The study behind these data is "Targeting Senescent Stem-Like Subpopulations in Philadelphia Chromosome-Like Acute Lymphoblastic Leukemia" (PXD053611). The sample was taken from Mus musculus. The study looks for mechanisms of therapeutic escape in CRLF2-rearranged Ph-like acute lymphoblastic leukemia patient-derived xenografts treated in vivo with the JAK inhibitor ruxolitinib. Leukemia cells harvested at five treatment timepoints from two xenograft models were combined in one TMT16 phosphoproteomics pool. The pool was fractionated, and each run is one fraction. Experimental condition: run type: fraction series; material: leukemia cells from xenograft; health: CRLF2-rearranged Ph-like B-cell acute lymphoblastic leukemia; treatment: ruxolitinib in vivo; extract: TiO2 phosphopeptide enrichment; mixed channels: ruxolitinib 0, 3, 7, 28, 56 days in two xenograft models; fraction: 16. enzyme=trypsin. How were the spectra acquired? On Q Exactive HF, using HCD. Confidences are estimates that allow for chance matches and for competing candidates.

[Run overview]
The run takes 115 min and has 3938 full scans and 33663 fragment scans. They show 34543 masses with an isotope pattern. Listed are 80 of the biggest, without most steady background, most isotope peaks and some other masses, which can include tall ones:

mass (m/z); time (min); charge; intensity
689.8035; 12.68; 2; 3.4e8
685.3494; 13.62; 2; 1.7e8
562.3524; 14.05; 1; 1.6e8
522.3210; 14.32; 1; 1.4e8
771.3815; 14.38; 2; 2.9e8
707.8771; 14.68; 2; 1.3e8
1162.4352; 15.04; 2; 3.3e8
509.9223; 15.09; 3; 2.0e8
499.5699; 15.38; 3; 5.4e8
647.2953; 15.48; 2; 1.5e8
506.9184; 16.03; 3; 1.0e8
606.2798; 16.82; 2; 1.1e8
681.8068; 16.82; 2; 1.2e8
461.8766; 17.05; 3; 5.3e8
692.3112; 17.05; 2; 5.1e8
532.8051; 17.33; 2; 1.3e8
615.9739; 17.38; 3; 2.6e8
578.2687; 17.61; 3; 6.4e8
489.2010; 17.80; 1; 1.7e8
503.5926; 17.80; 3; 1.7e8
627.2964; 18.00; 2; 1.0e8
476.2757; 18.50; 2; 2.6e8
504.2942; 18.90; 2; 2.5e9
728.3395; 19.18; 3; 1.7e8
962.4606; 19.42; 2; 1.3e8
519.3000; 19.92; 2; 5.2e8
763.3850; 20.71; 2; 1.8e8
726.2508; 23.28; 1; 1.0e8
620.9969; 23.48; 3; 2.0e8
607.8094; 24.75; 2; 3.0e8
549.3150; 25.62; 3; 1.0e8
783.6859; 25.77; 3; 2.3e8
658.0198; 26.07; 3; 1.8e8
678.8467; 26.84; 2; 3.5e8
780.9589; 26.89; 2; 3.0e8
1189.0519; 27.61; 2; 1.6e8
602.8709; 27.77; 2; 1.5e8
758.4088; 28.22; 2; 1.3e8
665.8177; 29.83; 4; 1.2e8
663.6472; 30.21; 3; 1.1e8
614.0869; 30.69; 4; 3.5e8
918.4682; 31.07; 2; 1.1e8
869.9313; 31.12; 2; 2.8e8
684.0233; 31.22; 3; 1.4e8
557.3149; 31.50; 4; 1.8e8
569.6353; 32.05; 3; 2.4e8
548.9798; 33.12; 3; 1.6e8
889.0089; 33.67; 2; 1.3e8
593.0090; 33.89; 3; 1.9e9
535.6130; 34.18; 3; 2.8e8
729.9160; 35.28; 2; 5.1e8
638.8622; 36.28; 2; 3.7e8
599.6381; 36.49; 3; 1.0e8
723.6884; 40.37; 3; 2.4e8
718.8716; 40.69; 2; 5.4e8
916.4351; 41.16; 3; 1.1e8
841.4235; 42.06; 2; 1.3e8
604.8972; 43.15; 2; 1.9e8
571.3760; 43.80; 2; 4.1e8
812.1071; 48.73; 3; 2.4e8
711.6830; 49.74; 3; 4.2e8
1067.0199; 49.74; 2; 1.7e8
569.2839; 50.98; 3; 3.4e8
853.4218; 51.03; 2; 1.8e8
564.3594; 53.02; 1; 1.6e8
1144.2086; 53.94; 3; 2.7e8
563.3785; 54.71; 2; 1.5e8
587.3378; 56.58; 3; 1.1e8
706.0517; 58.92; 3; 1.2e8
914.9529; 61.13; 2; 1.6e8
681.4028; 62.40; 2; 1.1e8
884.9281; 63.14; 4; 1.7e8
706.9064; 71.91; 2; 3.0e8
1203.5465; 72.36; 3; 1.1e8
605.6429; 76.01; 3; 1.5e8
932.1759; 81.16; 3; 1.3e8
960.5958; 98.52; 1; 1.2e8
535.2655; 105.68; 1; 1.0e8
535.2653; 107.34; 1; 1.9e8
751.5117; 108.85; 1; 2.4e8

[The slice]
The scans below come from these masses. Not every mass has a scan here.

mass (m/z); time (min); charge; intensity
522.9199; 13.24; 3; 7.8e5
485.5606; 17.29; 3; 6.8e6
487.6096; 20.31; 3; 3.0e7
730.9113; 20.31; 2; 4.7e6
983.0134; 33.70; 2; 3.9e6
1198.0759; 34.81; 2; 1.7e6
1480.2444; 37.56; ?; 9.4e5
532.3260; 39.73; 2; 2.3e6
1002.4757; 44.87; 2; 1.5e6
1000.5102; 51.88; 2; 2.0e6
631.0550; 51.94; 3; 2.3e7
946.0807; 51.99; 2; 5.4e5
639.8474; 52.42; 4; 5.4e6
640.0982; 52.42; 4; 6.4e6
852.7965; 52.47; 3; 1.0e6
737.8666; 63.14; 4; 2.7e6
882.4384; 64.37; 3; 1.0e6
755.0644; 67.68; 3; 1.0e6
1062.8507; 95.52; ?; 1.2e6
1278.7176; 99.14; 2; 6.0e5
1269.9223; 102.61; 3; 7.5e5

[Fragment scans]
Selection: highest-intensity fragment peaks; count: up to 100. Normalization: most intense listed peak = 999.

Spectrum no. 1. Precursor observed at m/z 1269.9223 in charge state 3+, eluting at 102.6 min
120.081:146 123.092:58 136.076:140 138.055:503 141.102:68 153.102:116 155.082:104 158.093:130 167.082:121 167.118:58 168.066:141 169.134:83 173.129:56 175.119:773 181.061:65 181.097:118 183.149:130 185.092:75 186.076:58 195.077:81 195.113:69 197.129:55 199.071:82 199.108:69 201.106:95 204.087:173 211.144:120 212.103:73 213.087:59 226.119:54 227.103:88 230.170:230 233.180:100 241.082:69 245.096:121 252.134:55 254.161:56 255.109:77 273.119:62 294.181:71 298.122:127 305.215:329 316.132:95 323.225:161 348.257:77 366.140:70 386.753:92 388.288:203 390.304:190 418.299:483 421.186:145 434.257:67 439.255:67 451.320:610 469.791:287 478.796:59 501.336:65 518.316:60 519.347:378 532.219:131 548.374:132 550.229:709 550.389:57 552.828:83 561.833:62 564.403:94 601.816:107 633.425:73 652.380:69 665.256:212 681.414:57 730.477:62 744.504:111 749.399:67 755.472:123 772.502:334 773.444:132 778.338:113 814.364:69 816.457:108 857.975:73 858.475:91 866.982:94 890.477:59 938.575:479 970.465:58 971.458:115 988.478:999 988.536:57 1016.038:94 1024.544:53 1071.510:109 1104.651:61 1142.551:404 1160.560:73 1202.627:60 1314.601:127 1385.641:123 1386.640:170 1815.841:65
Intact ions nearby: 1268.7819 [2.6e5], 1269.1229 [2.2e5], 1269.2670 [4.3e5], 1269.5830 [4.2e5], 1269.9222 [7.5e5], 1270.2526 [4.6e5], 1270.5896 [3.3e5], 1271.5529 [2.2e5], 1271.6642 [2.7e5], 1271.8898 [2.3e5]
Fragment assignments:
- 158.093: y1-NH3
- 167.082: int(PS-H2O)
- 175.119: y1
- 181.097: int(TP-H2O)
- 183.149: int(PL-CO)
- 185.092: int(PS)
- 199.108: int(TP)
- 211.144: int(PL)
- 245.096: int(PM[Oxidation])
- 254.161: int(PR)
- 273.119: y2-NH3
- 298.122: int(PMS-H2O)
- 305.215: intact tag
- 316.132: int(PMS)
- 386.753: b4++
- 390.304: a1
- 418.299: b1
- 421.186: y3
- 439.255: int(PLLD)
- 469.791: b6-H3PO4++
- 501.336: b2-H2O
- 518.316: b7-H3PO4++
- 519.347: b2
- 532.219: y4-H2O
- 550.229: y4
- 561.833: b8-H3PO4++
- 601.816: b8-H2O++
- 665.256: y5
- 744.504: a4
- 755.472: b4-NH3
- 772.502: b4
- 778.338: y6
- 938.575: b6-H3PO4
- 970.465: y8-H2O
- 971.458: y8-NH3
- 988.478: y8
- 1071.510: y9-H3PO4
- 1142.551: y10-H3PO4
- 1202.627: b8-H2O
- 1314.601: y12-H3PO4
- 1385.641: y13-H3PO4
- 1386.640: y13-H3PO4 13C
Best hit: [TMTpro]-LTPRPS[Phospho]PSPM[Oxidation]IESTPMSIAGDAT[Phospho]PLLDEMDR as its M+2 isotope
ID confidence: 95%

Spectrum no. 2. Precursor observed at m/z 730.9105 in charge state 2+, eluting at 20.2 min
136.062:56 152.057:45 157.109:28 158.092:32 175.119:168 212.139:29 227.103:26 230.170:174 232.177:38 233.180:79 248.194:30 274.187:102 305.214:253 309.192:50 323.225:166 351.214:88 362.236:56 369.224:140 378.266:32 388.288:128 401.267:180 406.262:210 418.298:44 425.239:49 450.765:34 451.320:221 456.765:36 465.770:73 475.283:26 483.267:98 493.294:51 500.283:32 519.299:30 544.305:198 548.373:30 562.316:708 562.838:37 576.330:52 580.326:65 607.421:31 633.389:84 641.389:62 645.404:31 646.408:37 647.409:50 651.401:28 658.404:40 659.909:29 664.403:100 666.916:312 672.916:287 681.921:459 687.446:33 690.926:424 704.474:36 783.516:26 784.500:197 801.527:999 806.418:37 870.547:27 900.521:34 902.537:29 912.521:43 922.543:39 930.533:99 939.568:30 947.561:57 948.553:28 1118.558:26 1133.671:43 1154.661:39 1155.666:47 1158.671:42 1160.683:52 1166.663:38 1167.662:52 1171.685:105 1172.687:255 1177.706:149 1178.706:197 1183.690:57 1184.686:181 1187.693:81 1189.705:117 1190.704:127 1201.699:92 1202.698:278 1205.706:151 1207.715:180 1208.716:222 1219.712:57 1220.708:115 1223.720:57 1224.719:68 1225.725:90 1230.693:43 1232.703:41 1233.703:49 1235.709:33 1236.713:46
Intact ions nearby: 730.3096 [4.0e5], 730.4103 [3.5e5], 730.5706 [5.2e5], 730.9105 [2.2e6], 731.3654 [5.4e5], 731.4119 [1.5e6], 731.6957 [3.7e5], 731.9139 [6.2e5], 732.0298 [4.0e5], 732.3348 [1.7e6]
Fragment assignments:
- 305.214: intact tag
- 351.214: int(PPR)
- 378.266: a1
- 401.267: y4++
- 406.262: b1
- 451.320: y1
- 456.765: b6-H3PO4++
- 475.283: b2-H2O
- 493.294: b2
- 562.316: b3-H3PO4
- 607.421: y2
- 681.921: precursor-H3PO4++
- 687.446: y3-NH3
- 704.474: y3
- 783.516: y4-H2O
- 784.500: y4-NH3
- 801.527: y4
- 870.547: y5-H3PO4
- 912.521: b6-H3PO4
Best hit: [TMTpro]-TSS[Phospho]PPRK[TMTpro]
ID confidence: 90%

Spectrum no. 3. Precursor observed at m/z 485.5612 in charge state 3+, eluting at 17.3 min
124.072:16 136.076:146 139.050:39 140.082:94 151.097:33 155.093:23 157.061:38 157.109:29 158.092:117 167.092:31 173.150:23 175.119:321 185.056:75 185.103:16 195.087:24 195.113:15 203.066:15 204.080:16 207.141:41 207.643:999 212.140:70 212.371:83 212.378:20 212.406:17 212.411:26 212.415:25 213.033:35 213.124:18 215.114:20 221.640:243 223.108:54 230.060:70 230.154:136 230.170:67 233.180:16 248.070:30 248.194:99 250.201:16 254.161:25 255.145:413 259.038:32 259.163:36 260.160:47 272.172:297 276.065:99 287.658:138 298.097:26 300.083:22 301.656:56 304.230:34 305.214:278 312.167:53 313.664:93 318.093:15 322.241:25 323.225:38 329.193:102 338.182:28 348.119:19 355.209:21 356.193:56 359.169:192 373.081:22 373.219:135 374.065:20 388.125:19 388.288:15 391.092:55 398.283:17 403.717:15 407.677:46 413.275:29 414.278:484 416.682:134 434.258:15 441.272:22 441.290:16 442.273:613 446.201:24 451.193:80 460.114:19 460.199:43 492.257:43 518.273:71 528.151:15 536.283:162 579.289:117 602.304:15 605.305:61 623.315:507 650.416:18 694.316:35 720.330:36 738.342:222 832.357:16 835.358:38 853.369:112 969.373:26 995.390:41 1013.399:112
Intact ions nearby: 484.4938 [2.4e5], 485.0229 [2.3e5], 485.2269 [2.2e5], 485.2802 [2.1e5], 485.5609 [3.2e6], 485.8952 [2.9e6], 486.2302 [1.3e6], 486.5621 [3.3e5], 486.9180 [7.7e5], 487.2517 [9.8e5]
Fragment assignments:
- 136.076: imm Y
- 157.109: y1-H2O
- 158.092: y1-NH3
- 175.119: y1
- 185.056: int(DS-H2O)
- 203.066: int(DS)
- 221.640: b1++
- 248.070: int(C[Carbamidomethyl]D-CO)
- 254.161: y2-H2O
- 255.145: y2-NH3
- 272.172: y2
- 276.065: int(C[Carbamidomethyl]D)
- 300.083: int(DDS-H2O)
- 301.656: b2++
- 305.214: intact tag
- 318.093: int(DDS)
- 355.209: y3-H2O
- 356.193: y3-NH3
- 359.169: b3++
- 373.219: y3
- 391.092: int(C[Carbamidomethyl]DD)
- 407.677: b4-H2O++
- 414.278: a1
- 416.682: b4++
- 442.273: b1
- 451.193: b5-H2O++
- 460.199: b5++
- 518.273: y4-H2O
- 536.283: y4
- 602.304: b2
- 605.305: y5-H2O
- 623.315: y5
- 720.330: y6-H2O
- 738.342: y6
- 832.357: b4
- 835.358: y7-H2O
- 853.369: y7
- 995.390: y8-H2O
- 1013.399: y8
Best hit: [TMTpro]-HC[Carbamidomethyl]DDSYTPR
ID confidence: 99%

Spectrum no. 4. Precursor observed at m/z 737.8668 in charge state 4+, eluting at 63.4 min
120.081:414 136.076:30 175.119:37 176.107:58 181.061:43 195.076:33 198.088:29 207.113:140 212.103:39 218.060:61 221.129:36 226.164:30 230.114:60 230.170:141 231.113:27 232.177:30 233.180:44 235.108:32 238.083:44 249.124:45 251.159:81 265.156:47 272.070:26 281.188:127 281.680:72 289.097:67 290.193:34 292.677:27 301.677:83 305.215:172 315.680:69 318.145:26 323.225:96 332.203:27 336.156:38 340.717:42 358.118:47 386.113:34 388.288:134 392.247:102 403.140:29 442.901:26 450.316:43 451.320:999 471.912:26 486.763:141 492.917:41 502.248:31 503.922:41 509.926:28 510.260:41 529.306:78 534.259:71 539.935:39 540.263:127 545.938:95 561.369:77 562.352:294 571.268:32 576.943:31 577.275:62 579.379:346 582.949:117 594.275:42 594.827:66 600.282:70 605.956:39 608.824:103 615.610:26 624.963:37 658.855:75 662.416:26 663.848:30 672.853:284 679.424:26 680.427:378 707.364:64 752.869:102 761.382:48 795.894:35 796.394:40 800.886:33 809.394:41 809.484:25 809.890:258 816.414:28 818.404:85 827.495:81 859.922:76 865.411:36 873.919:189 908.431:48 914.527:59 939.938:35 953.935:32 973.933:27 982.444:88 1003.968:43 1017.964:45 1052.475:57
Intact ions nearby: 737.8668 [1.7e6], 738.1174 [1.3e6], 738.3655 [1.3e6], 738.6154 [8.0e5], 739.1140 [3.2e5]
Fragment assignments:
- 120.081: imm F
- 207.113: int(SF-CO)
- 212.103: int(TQ-H2O)
- 218.060: int(C[Carbamidomethyl]G)
- 221.129: int(FT-CO)
- 226.164: y1++
- 230.114: int(TQ)
- 231.113: int(FT-H2O)
- 235.108: int(SF)
- 249.124: int(FT)
- 265.156: b2++
- 281.680: y2-NH3++
- 289.097: int(QC[Carbamidomethyl])
- 290.193: y2++
- 305.215: intact tag
- 315.680: b3++
- 318.145: int(SFT-H2O)
- 332.203: y3-NH3++
- 336.156: int(SFT)
- 340.717: y3++
- 392.247: b1
- 403.140: int(QC[Carbamidomethyl]N)
- 451.320: y1
- 486.763: b6++
- 502.248: b10+++
- 529.306: b2
- 540.263: b11+++
- 561.369: y2-H2O
- 562.352: y2-NH3
- 579.379: y2
- 582.949: b12+++
- 608.824: b8++
- 662.416: y3-H2O
- 663.848: b9-H2O++
- 672.853: b9++
- 680.427: y3
- 752.869: b10++
- 800.886: b11-H2O++
- 809.484: y4-H2O
- 809.890: b11++
- 816.414: b5
- 827.495: y4
- 865.411: b12-NH3++
- 873.919: b12++
- 914.527: y5
- 953.935: b13++
- 973.933: b14-NH3++
- 982.444: b14++
- 1017.964: b15++
- 1052.475: b16-H2O++
Best hit: [TMTpro]-SHTGERPFQC[Carbamidomethyl]NQC[Carbamidomethyl]GASFTQK[TMTpro]
ID confidence: 99%

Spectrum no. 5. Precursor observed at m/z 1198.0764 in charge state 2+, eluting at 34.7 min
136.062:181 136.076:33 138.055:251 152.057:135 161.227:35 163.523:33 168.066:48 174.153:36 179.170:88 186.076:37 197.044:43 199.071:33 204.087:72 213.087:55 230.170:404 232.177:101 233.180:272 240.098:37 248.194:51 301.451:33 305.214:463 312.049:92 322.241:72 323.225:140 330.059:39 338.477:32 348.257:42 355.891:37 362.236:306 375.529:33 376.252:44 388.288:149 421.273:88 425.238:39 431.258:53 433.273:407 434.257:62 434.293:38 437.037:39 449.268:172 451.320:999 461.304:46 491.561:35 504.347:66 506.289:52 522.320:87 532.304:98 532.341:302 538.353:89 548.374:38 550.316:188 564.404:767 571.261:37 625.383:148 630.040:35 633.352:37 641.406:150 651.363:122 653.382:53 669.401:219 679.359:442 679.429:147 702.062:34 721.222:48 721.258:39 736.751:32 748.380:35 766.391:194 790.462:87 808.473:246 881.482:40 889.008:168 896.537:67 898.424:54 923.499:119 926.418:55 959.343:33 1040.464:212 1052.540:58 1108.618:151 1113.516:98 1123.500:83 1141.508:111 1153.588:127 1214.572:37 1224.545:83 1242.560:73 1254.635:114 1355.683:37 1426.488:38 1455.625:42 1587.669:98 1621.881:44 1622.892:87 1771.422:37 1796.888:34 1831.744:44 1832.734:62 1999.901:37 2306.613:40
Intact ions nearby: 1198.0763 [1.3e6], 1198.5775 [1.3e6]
Fragment assignments:
- 305.214: intact tag
- 362.236: b1
- 421.273: a2
- 431.258: b2-H2O
- 434.293: y1-NH3
- 449.268: b2
- 451.320: y1
- 522.320: a3
- 532.304: b3-H2O
- 550.316: b3
- 564.404: y2
- 651.363: a4
- 679.359: b4
- 679.429: y3
- 748.380: b5-H2O
- 766.391: b5
- 790.462: y4-H2O
- 808.473: y4
- 898.424: a6
- 923.499: y5
- 926.418: b6
- 1040.464: b7
- 1052.540: y6
- 1113.516: a8
- 1123.500: b8-H2O
- 1141.508: b8
- 1153.588: y7
- 1224.545: b9-H2O
- 1242.560: b9
- 1254.635: y8
- 1355.683: y9
- 1455.625: b11-NH3
- 1587.669: b12
- 1831.744: b14
- 1832.734: b14 13C
Best hit: [TMTpro]-GSTESC[Carbamidomethyl]NTTTEDEDLK[TMTpro]
ID confidence: 99%

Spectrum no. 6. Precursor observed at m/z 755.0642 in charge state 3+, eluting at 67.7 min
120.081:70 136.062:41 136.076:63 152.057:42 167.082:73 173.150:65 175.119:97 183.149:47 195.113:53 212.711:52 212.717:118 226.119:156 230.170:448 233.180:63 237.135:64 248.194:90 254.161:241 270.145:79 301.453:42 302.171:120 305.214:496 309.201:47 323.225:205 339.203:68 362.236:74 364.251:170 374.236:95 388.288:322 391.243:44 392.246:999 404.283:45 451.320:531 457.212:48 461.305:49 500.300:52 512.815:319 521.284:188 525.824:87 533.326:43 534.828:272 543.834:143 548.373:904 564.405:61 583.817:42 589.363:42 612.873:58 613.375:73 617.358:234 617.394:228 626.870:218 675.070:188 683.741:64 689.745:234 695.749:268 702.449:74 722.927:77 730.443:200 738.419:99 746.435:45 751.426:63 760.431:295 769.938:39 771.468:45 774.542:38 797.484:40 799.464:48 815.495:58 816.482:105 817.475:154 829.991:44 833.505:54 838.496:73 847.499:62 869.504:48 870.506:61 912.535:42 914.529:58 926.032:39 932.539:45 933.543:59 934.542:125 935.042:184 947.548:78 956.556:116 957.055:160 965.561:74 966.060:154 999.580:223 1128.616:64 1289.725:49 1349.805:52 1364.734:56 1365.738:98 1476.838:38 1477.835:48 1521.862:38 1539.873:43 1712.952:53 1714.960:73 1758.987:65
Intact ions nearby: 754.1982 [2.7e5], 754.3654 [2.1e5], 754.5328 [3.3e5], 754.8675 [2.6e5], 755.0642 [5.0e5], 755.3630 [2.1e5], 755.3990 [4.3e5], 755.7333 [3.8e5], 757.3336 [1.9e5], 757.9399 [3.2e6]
Fragment assignments:
- 305.214: intact tag
- 309.201: y3-H3PO4++
- 339.203: int(PQL)
- 364.251: a1
- 392.246: b1
- 451.320: y1
- 461.305: a2
- 534.828: y7-H3PO4++
- 548.373: y2
- 583.817: y7++
- 589.363: a3
- 617.358: b3
- 617.394: y3-H3PO4
- 626.870: b9-H3PO4++
- 702.449: a4
- 730.443: b4
- 799.464: b5-H2O
- 815.495: y5-H3PO4
- 817.475: b5
- 999.580: b7-H3PO4
Best hit: [TMTpro]-SPQLSLS[Phospho]PRPTS[Phospho]PK[TMTpro]
ID confidence: 95%

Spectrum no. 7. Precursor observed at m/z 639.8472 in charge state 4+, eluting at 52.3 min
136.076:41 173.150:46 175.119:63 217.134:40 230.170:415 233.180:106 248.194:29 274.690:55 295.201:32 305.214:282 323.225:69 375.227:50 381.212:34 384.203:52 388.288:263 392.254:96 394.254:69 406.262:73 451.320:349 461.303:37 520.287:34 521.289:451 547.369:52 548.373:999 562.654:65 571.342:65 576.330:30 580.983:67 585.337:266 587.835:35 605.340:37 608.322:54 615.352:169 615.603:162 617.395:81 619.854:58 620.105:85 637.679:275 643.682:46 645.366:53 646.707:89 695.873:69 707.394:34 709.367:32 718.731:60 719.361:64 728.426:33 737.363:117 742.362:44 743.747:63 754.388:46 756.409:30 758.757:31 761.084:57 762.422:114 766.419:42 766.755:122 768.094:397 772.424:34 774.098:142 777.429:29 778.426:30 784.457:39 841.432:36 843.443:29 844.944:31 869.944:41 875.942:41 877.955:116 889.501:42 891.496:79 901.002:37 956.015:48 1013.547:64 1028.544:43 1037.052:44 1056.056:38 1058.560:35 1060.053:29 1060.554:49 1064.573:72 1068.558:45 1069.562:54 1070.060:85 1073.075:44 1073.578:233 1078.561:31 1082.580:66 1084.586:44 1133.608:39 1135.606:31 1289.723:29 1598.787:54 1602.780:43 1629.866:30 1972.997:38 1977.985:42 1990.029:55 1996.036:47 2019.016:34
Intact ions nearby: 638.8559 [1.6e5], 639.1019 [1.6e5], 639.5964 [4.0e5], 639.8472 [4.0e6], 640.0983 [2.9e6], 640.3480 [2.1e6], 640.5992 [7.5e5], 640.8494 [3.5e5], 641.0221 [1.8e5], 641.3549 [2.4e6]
Fragment assignments:
- 274.690: y2++
- 305.214: intact tag
- 406.262: b1
- 451.320: y1
- 521.289: b2
- 548.373: y2
- 576.330: b5-H2O++
- 585.337: b5++
- 608.322: b3
- 615.352: precursor-H3PO4++++
- 615.603: precursor-H3PO4++++ 13C
- 617.395: y3-H3PO4
- 645.366: y9-H3PO4++
- 707.394: b7++
- 709.367: a4
- 737.363: b4
- 889.501: y6-H3PO4
- 956.015: b12-H3PO4++
- 1289.723: y9-H3PO4
Best hit: [TMTpro]-TDSEK[TMTpro]PFRGSQS[Phospho]PK[TMTpro]
ID confidence: 95%

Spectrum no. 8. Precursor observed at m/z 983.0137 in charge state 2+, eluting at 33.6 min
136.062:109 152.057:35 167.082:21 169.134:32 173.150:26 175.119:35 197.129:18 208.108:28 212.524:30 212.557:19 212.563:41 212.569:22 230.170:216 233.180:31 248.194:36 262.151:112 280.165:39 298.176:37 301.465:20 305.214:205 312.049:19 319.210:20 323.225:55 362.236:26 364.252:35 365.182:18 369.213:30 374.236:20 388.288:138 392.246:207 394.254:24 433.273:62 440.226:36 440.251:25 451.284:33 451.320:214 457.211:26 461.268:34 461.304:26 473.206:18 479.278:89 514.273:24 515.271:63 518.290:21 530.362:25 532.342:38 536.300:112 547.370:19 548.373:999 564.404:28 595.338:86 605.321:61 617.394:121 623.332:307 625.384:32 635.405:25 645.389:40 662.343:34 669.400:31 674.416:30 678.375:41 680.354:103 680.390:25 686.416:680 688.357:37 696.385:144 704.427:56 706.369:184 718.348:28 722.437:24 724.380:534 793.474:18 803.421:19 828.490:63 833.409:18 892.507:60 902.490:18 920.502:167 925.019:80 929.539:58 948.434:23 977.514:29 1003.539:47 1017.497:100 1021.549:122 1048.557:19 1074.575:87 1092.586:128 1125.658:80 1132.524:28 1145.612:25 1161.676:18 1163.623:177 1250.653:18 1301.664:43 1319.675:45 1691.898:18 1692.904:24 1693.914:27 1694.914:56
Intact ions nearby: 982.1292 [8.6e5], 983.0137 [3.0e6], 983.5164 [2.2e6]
Fragment assignments:
- 169.134: int(PV-CO)
- 197.129: int(PV)
- 280.165: int(TPV-H2O)
- 298.176: int(TPV)
- 305.214: intact tag
- 364.252: a1
- 369.213: int(PVTA)
- 392.246: b1
- 440.251: int(PVTAA)
- 451.284: a2
- 451.320: y1
- 461.268: b2-H2O
- 479.278: b2
- 518.290: b3-H2O
- 530.362: y2-H2O
- 536.300: b3
- 548.373: y2
- 595.338: a4
- 605.321: b4-H2O
- 617.394: y3-H3PO4
- 623.332: b4
- 696.385: a5
- 704.427: y4-H3PO4
- 706.369: b5-H2O
- 724.380: b5
- 803.421: b6-H2O
- 892.507: a7
- 902.490: b7-H2O
- 920.502: b7
- 1003.539: b8-H2O
- 1021.549: b8
- 1074.575: b9-H2O
- 1092.586: b9
- 1145.612: b10-H2O
- 1163.623: b10
- 1250.653: b11
- 1319.675: b12-H3PO4
Best hit: [TMTpro]-SSGSTPVTAASS[Phospho]PK[TMTpro]
ID confidence: 95%

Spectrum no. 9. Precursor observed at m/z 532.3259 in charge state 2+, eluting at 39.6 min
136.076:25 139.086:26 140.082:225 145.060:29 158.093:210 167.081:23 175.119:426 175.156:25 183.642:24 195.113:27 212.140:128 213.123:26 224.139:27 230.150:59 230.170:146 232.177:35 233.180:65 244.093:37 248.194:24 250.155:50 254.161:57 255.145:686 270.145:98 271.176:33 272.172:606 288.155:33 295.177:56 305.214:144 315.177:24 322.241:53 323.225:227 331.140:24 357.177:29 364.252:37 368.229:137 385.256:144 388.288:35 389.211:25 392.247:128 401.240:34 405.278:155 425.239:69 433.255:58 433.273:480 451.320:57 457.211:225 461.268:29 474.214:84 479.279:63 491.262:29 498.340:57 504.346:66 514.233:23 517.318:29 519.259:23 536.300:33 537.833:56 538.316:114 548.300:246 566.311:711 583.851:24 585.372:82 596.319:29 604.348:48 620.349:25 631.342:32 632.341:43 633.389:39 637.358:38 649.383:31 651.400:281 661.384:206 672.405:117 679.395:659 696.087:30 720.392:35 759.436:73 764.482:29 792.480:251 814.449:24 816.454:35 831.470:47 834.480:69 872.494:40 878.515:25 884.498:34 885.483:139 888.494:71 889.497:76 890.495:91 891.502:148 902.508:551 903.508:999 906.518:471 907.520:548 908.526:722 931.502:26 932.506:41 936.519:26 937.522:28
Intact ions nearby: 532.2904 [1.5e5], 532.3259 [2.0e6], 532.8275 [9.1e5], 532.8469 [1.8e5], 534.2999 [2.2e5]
Fragment assignments:
- 158.093: y1-NH3
- 175.119: y1
- 270.145: int(SSL-H2O)
- 271.176: y2-NH3
- 288.155: int(SSL)
- 305.214: intact tag
- 364.252: a1
- 368.229: y3-NH3
- 385.256: y3
- 392.247: b1
- 461.268: b2-H2O
- 479.279: b2
- 498.340: y4
- 538.316: a3
- 548.300: b3-H2O
- 566.311: b3
- 585.372: y5
- 651.400: a4
- 661.384: b4-H2O
- 672.405: y6
- 679.395: b4
Best hit: [TMTpro]-SSSLPLR
ID confidence: 80%
Lower-ranked matches: [TMTpro]-SSSLLPR (prob. 15%)
The peaks leave doubt about the order of one residue pair.

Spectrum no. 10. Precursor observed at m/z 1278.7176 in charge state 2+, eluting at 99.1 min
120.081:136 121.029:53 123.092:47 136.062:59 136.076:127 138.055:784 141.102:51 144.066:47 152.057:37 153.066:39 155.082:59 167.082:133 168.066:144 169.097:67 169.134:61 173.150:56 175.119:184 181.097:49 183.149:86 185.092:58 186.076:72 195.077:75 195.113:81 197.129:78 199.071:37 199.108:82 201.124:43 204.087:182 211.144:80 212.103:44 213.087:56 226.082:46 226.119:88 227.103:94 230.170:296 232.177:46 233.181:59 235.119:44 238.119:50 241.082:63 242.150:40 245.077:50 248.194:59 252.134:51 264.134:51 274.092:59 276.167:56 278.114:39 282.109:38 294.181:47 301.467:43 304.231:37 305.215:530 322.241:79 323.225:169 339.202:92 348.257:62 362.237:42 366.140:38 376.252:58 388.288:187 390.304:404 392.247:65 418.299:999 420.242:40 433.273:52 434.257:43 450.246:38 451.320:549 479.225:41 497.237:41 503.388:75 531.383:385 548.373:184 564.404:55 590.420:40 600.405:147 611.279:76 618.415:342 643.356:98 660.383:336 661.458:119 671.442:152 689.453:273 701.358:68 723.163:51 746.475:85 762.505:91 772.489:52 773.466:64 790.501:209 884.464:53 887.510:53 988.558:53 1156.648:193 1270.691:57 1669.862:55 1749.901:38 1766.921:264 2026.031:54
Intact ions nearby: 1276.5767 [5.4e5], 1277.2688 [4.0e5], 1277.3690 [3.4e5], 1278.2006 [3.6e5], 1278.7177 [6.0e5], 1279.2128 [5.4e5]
Fragment assignments:
- 120.081: imm F
- 141.102: int(PA-CO)
- 167.082: int(PS-H2O)
- 169.097: int(PA)
- 175.119: y1
- 181.097: int(TP-H2O)
- 183.149: int(IP-CO)
- 185.092: int(PS)
- 195.113: int(PP)
- 199.108: int(TP)
- 201.124: int(LS)
- 211.144: int(IP)
- 212.103: int(NP)
- 242.150: int(LQ)
- 305.215: intact tag
- 339.202: int(PLQ)
- 390.304: a1
- 418.299: b1
- 450.246: y3
- 497.237: int(PPSSQ)
- 503.388: a2
- 531.383: b2
- 590.420: a3
- 600.405: b3-H2O
- 611.279: int(PPSSQN)
- 618.415: b3
- 643.356: y5-NH3
- 660.383: y5
- 661.458: a4
- 671.442: b4-H2O
- 689.453: b4
- 762.505: a5
- 772.489: b5-H2O
- 773.466: y6
- 790.501: b5
- 887.510: y7
- 988.558: y8
- 1156.648: y10
- 1270.691: y11
- 1669.862: y15
- 1749.901: y16-NH3
- 1766.921: y16
- 2026.031: y19
Best hit: [TMTpro]-LLSATPPSSQNPATNIPLQFR
ID confidence: 90%

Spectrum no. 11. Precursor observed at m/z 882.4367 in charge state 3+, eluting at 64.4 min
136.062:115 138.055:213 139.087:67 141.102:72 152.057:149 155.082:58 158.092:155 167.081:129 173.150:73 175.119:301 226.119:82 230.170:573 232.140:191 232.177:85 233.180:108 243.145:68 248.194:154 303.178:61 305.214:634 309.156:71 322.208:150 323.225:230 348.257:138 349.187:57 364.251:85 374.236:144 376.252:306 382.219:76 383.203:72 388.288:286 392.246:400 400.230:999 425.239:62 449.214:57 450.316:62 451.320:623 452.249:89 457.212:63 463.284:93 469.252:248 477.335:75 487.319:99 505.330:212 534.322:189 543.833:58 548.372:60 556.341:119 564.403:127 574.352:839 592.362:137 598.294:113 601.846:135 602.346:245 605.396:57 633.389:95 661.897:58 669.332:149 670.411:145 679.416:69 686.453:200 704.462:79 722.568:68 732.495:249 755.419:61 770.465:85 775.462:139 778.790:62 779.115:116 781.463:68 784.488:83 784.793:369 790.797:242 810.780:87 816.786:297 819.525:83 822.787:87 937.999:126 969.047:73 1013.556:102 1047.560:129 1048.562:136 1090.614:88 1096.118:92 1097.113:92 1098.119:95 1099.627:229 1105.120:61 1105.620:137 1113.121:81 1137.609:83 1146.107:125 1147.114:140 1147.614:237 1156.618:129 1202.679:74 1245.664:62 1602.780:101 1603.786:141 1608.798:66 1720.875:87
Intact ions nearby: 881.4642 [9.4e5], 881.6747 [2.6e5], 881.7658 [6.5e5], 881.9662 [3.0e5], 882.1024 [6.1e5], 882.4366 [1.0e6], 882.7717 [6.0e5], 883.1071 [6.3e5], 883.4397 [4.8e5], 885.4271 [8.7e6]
Fragment assignments:
- 158.092: y1-NH3
- 175.119: y1
- 226.119: int(PAG)
- 232.140: y2
- 303.178: y3
- 305.214: intact tag
- 364.251: a1
- 382.219: y4-H2O
- 383.203: y4-NH3
- 392.246: b1
- 400.230: y4
- 469.252: y5-H3PO4
- 477.335: a2
- 487.319: b2-H2O
- 505.330: b2
- 574.352: b3-H3PO4
- 598.294: y6-H3PO4
- 601.846: y9-H3PO4++
- 602.346: y9-H3PO4++ 13C
- 605.396: int(TK[TMTpro]A)
- 633.389: int(K[TMTpro]AE)
- 669.332: y7-H3PO4
- 784.488: b5-H3PO4
- 1202.679: y9-H3PO4
- 1245.664: b10-H3PO4
Best hit: [TMTpro]-SLS[Phospho]PLSGTTDTK[TMTpro]AES[Phospho]PAGR as its M+2 isotope
ID confidence: 45%
Lower-ranked matches: [TMTpro]-SLSPLS[Phospho]GTTDTK[TMTpro]AES[Phospho]PAGR as its M+2 isotope (prob. 35%); [TMTpro]-SLSPLSGT[Phospho]TDTK[TMTpro]AES[Phospho]PAGR as its M+2 isotope (prob. 5%)
The peaks do not settle the modification site.

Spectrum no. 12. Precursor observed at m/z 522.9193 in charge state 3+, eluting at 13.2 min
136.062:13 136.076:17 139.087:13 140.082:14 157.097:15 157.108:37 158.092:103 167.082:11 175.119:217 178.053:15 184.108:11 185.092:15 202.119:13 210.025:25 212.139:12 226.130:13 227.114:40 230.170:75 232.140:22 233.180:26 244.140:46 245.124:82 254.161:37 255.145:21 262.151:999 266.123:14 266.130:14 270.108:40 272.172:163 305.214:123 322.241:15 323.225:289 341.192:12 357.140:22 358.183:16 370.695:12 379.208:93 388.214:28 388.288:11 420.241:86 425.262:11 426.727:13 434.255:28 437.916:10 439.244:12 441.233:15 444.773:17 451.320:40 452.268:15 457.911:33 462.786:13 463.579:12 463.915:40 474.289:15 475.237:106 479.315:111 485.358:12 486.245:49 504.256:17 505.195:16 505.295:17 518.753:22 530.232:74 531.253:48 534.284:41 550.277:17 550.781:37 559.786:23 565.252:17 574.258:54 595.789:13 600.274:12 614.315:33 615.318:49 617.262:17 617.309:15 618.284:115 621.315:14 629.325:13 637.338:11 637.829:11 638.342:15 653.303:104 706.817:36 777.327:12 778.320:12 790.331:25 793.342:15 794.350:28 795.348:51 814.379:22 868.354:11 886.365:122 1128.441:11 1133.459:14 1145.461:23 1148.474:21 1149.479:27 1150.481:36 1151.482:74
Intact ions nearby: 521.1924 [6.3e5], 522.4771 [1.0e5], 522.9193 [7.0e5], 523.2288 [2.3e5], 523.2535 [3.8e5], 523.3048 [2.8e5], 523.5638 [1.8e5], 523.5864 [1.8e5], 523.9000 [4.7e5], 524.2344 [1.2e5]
Fragment assignments:
- 157.097: int(SP-CO)
- 157.108: y1-H2O
- 158.092: y1-NH3
- 167.082: int(SP-H2O)
- 175.119: y1
- 185.092: int(SP)
- 244.140: y2-H2O
- 245.124: y2-NH3
- 262.151: y2
- 266.130: y5++
- 270.108: int(PGD)
- 305.214: intact tag
- 357.140: int(GDSP)
- 358.183: int(GGSR)
- 420.241: b1
- 475.237: b7++
- 518.753: b8++
- 531.253: y5
- 534.284: b3
- 565.252: y12-H2O++
- 574.258: y12++
- 595.789: b10++
- 600.274: y6-H2O
- 618.284: y6
- 621.315: b4
- 653.303: b11++
- 790.331: y8
Best hit: [TMTpro]-DGGSRGDSPGDSR
ID confidence: 99%

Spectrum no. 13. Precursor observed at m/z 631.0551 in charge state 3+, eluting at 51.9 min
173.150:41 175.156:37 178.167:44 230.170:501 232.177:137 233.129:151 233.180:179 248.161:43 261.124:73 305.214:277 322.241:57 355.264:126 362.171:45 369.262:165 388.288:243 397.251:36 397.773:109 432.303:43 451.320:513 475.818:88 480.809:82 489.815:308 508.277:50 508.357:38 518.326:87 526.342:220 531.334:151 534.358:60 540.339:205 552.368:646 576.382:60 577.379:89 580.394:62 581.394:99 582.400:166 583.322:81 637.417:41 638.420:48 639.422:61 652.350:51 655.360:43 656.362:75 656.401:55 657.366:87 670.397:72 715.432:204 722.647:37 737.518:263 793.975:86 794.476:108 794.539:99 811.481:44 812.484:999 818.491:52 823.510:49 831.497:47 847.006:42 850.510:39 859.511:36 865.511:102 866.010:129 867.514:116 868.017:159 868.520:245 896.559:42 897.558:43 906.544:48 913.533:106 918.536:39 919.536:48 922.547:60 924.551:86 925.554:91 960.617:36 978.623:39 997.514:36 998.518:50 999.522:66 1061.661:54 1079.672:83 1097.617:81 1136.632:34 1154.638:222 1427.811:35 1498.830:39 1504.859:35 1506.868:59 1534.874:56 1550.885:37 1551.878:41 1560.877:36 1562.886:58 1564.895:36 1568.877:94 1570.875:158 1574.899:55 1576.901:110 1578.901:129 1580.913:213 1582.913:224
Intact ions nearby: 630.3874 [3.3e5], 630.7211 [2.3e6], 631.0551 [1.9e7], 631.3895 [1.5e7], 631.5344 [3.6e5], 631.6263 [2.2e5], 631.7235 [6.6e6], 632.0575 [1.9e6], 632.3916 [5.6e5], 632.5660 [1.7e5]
Fragment assignments:
- 233.129: int(PY-CO)
- 261.124: int(PY)
- 305.214: intact tag
- 362.171: int(TPY)
- 369.262: b1++
- 397.773: b2++
- 451.320: y1
- 480.809: b4-H2O++
- 489.815: b4++
- 531.334: b5-H2O++
- 534.358: y2-H2O
- 540.339: b5++
- 552.368: y2
- 670.397: b7++
- 715.432: y3
- 737.518: b1
- 794.476: y4-H2O
- 794.539: b2
- 812.484: y4
- 913.533: y5
- 960.617: b4-H2O
- 978.623: b4
- 1061.661: b5-H2O
- 1079.672: b5
- 1097.617: y7
- 1136.632: y8-H2O
- 1154.638: y8
Best hit: [TMTpro]-K[TMTpro]GPSTPYTK[TMTpro]
ID confidence: 99%

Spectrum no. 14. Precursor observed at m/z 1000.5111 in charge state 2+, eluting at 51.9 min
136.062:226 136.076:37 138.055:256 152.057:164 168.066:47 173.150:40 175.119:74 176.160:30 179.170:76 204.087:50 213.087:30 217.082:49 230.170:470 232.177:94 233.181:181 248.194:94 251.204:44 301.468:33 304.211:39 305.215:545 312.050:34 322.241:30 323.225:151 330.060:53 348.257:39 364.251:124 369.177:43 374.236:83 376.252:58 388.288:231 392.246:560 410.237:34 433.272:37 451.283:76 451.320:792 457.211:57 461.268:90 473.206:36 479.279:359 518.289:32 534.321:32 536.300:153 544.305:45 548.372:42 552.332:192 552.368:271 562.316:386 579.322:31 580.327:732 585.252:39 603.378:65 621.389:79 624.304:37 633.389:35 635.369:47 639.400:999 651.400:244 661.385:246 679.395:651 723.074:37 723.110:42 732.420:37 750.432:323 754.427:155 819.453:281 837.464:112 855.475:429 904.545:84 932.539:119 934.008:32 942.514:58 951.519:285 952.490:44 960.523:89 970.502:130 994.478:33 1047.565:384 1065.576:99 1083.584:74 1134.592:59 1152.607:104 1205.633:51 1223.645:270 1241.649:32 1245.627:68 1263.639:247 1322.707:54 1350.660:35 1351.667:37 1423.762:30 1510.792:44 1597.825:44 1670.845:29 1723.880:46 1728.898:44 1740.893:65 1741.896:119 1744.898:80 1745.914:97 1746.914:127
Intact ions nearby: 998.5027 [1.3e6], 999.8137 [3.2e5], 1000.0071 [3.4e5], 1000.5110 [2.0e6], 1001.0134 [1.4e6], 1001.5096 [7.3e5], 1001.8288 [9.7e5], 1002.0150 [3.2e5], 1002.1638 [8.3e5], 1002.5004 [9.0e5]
Fragment assignments:
- 217.082: int(DT)
- 305.215: intact tag
- 364.251: a1
- 392.246: b1
- 451.283: a2
- 451.320: y1
- 461.268: b2-H2O
- 479.279: b2
- 552.332: a3
- 552.368: y2
- 562.316: b3-H2O
- 580.327: b3
- 621.389: y3-H2O
- 639.400: y3
- 651.400: a4
- 661.385: b4-H2O
- 679.395: b4
- 732.420: b5-H2O
- 750.432: b5
- 754.427: y4
- 819.453: b6-H3PO4
- 837.464: y5-H2O
- 855.475: y5
- 932.539: b7-H3PO4
- 951.519: precursor-H3PO4++
- 952.490: y6-H2O
- 970.502: y6
- 1047.565: b8-H3PO4
- 1065.576: y7-H2O
- 1083.584: y7
- 1152.607: y8-H3PO4
- 1223.645: y9-H3PO4
- 1263.639: b10-H3PO4
- 1322.707: y10-H3PO4
- 1350.660: b11-H3PO4
- 1351.667: b11-H3PO4 13C
- 1423.762: y11-H3PO4
- 1510.792: y12-H3PO4
Best hit: [TMTpro]-SSTVAS[Phospho]LDTDSTK[TMTpro]
ID confidence: 99%

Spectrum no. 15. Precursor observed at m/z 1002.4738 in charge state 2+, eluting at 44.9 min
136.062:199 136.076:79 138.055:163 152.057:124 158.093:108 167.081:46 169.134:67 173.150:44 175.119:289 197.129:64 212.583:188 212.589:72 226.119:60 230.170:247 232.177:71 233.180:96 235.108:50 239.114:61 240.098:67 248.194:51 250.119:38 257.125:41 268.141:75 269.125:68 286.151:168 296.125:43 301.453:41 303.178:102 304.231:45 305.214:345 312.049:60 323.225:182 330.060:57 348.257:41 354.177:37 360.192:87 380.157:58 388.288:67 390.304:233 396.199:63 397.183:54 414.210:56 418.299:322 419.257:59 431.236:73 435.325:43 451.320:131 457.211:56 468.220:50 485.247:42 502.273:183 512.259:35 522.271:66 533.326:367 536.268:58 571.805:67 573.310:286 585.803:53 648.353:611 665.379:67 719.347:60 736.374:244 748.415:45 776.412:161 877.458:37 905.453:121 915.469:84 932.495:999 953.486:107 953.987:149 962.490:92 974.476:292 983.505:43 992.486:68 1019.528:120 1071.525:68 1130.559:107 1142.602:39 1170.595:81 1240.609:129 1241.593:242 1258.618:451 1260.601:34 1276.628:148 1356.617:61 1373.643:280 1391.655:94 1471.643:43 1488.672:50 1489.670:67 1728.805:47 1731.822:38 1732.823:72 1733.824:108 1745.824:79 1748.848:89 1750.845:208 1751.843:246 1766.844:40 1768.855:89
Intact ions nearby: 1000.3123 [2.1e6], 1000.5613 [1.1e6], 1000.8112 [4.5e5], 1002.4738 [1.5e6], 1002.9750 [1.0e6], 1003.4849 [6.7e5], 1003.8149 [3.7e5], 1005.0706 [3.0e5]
Fragment assignments:
- 136.076: imm Y
- 158.093: y1-NH3
- 169.134: int(PV-CO)
- 175.119: y1
- 197.129: int(PV)
- 235.108: int(YA)
- 257.125: int(QQ)
- 286.151: y2-NH3
- 303.178: y2
- 305.214: intact tag
- 360.192: int(PVY)
- 390.304: a1
- 414.210: y3-NH3
- 418.299: b1
- 431.236: y3
- 485.247: y4-NH3
- 502.273: y4
- 533.326: b2
- 573.310: y5
- 648.353: b3
- 719.347: y6-NH3
- 736.374: y6
- 748.415: a4
- 776.412: b4
- 877.458: a5
- 905.453: b5
- 915.469: y8-NH3
- 932.495: y8
- 953.486: precursor-H3PO4++
- 953.987: precursor-H3PO4++ 13C
- 974.476: b6-H3PO4
- 1071.525: b7-H3PO4
- 1130.559: y10-H3PO4
- 1170.595: b8-H3PO4
- 1258.618: y11-H3PO4
- 1373.643: y12-H3PO4
- 1488.672: y13-H3PO4
- 1489.670: y13-H3PO4 13C
Best hit: [TMTpro]-LDDQES[Phospho]PVYAAQQR
ID confidence: 99%

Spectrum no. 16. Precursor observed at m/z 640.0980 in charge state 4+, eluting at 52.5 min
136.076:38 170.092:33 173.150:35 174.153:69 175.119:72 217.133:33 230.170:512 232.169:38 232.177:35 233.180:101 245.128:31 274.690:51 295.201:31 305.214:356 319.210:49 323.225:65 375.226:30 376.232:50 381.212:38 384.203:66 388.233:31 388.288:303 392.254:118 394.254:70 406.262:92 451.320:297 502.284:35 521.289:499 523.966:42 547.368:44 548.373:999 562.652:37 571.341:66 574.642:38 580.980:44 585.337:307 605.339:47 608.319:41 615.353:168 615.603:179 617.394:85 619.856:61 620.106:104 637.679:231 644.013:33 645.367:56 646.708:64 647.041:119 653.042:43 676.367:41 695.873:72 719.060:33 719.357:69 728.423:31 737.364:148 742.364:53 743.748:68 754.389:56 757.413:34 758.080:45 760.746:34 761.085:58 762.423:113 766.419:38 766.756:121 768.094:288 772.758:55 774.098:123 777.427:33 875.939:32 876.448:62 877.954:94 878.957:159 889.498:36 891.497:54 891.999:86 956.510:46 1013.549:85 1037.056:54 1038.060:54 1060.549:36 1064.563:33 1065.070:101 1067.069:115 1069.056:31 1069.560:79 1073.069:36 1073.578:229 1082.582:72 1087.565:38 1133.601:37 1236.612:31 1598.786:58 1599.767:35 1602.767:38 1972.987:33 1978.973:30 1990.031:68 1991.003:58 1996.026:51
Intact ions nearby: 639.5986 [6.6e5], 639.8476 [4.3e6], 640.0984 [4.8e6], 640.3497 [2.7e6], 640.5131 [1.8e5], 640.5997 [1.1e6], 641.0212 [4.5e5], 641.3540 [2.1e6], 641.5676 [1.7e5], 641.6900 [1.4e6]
Fragment assignments:
- 274.690: y2++
- 305.214: intact tag
- 406.262: b1
- 451.320: y1
- 521.289: b2
- 523.966: b8+++
- 548.373: y2
- 585.337: b5++
- 608.319: b3
- 615.353: precursor-H3PO4++++
- 615.603: precursor-H3PO4++++ 13C
- 617.394: y3-H3PO4
- 645.367: y9-H3PO4++
- 719.357: b4-H2O
- 737.364: b4
- 889.498: y6-H3PO4
- 1991.003: b12-H2O
Best hit: [TMTpro]-TDSEK[TMTpro]PFRGSQS[Phospho]PK[TMTpro] as its M+1 isotope
ID confidence: 90%

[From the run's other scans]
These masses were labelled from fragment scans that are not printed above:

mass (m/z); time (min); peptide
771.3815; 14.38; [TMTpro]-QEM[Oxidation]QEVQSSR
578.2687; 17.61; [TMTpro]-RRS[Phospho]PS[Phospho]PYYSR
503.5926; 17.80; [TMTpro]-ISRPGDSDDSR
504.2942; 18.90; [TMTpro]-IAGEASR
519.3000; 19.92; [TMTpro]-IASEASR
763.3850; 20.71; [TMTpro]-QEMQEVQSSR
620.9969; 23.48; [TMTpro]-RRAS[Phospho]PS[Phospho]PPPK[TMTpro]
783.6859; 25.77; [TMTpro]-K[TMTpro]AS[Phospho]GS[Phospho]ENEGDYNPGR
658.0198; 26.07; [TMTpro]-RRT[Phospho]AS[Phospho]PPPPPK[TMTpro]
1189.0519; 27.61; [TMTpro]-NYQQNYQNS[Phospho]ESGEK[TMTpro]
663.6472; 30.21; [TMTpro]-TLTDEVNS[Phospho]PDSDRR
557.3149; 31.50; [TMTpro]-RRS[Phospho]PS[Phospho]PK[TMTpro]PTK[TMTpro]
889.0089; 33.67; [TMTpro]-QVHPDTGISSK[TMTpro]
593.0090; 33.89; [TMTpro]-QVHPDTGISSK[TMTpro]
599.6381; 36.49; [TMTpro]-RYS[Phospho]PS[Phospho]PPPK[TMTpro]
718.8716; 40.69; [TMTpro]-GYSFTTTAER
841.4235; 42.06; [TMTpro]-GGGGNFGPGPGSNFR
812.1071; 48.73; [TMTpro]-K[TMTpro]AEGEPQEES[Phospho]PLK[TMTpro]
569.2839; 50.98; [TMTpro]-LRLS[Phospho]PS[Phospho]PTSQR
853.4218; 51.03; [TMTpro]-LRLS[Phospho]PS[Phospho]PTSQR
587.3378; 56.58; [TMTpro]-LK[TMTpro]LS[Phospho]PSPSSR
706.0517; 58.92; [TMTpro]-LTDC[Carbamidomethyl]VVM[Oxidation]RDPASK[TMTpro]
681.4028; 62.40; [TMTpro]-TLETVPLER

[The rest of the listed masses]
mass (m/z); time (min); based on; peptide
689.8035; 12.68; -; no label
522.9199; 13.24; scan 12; [TMTpro]-DGGSRGDSPGDSR
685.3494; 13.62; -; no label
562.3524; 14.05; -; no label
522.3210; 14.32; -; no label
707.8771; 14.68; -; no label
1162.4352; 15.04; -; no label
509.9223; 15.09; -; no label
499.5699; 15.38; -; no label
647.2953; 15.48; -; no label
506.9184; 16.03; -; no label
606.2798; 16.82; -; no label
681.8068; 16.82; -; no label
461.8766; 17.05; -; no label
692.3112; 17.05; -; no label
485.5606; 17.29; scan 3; [TMTpro]-HC[Carbamidomethyl]DDSYTPR
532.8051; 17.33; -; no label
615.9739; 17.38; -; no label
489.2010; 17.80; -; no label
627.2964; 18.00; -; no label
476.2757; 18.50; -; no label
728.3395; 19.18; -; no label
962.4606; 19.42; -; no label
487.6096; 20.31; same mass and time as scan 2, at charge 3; [TMTpro]-TSS[Phospho]PPRK[TMTpro]
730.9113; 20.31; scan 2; [TMTpro]-TSS[Phospho]PPRK[TMTpro]
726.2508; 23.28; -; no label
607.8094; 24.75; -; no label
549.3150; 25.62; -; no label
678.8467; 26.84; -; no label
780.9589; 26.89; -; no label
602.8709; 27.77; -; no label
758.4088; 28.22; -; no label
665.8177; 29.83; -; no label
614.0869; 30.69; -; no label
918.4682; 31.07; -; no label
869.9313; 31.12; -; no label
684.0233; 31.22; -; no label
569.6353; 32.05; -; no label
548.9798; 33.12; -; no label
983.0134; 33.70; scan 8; [TMTpro]-SSGSTPVTAASS[Phospho]PK[TMTpro]
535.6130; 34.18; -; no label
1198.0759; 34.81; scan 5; [TMTpro]-GSTESC[Carbamidomethyl]NTTTEDEDLK[TMTpro]
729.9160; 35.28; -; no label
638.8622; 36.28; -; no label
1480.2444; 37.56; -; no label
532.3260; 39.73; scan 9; [TMTpro]-SSSLPLR (uncertain)
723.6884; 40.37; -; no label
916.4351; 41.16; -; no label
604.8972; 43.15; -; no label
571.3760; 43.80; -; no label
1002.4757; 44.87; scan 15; [TMTpro]-LDDQES[Phospho]PVYAAQQR
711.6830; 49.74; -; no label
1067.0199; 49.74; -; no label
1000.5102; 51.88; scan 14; [TMTpro]-SSTVAS[Phospho]LDTDSTK[TMTpro]
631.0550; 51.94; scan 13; [TMTpro]-K[TMTpro]GPSTPYTK[TMTpro]
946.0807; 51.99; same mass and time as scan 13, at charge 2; [TMTpro]-K[TMTpro]GPSTPYTK[TMTpro]
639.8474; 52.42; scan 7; [TMTpro]-TDSEK[TMTpro]PFRGSQS[Phospho]PK[TMTpro]
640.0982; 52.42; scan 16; [TMTpro]-TDSEK[TMTpro]PFRGSQS[Phospho]PK[TMTpro] as its M+1 isotope
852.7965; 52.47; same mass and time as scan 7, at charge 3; [TMTpro]-TDSEK[TMTpro]PFRGSQS[Phospho]PK[TMTpro]
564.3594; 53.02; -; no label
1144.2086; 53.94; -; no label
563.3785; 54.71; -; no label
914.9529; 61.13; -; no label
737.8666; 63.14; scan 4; [TMTpro]-SHTGERPFQC[Carbamidomethyl]NQC[Carbamidomethyl]GASFTQK[TMTpro]
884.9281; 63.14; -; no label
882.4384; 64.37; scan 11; [TMTpro]-SLS[Phospho]PLSGTTDTK[TMTpro]AES[Phospho]PAGR as its M+2 isotope (site uncertain)
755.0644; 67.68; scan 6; [TMTpro]-SPQLSLS[Phospho]PRPTS[Phospho]PK[TMTpro]
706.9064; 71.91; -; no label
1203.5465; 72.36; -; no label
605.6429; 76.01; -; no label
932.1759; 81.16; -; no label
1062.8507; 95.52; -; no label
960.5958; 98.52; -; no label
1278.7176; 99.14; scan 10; [TMTpro]-LLSATPPSSQNPATNIPLQFR
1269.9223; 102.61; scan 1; [TMTpro]-LTPRPS[Phospho]PSPM[Oxidation]IESTPMSIAGDAT[Phospho]PLLDEMDR as its M+2 isotope
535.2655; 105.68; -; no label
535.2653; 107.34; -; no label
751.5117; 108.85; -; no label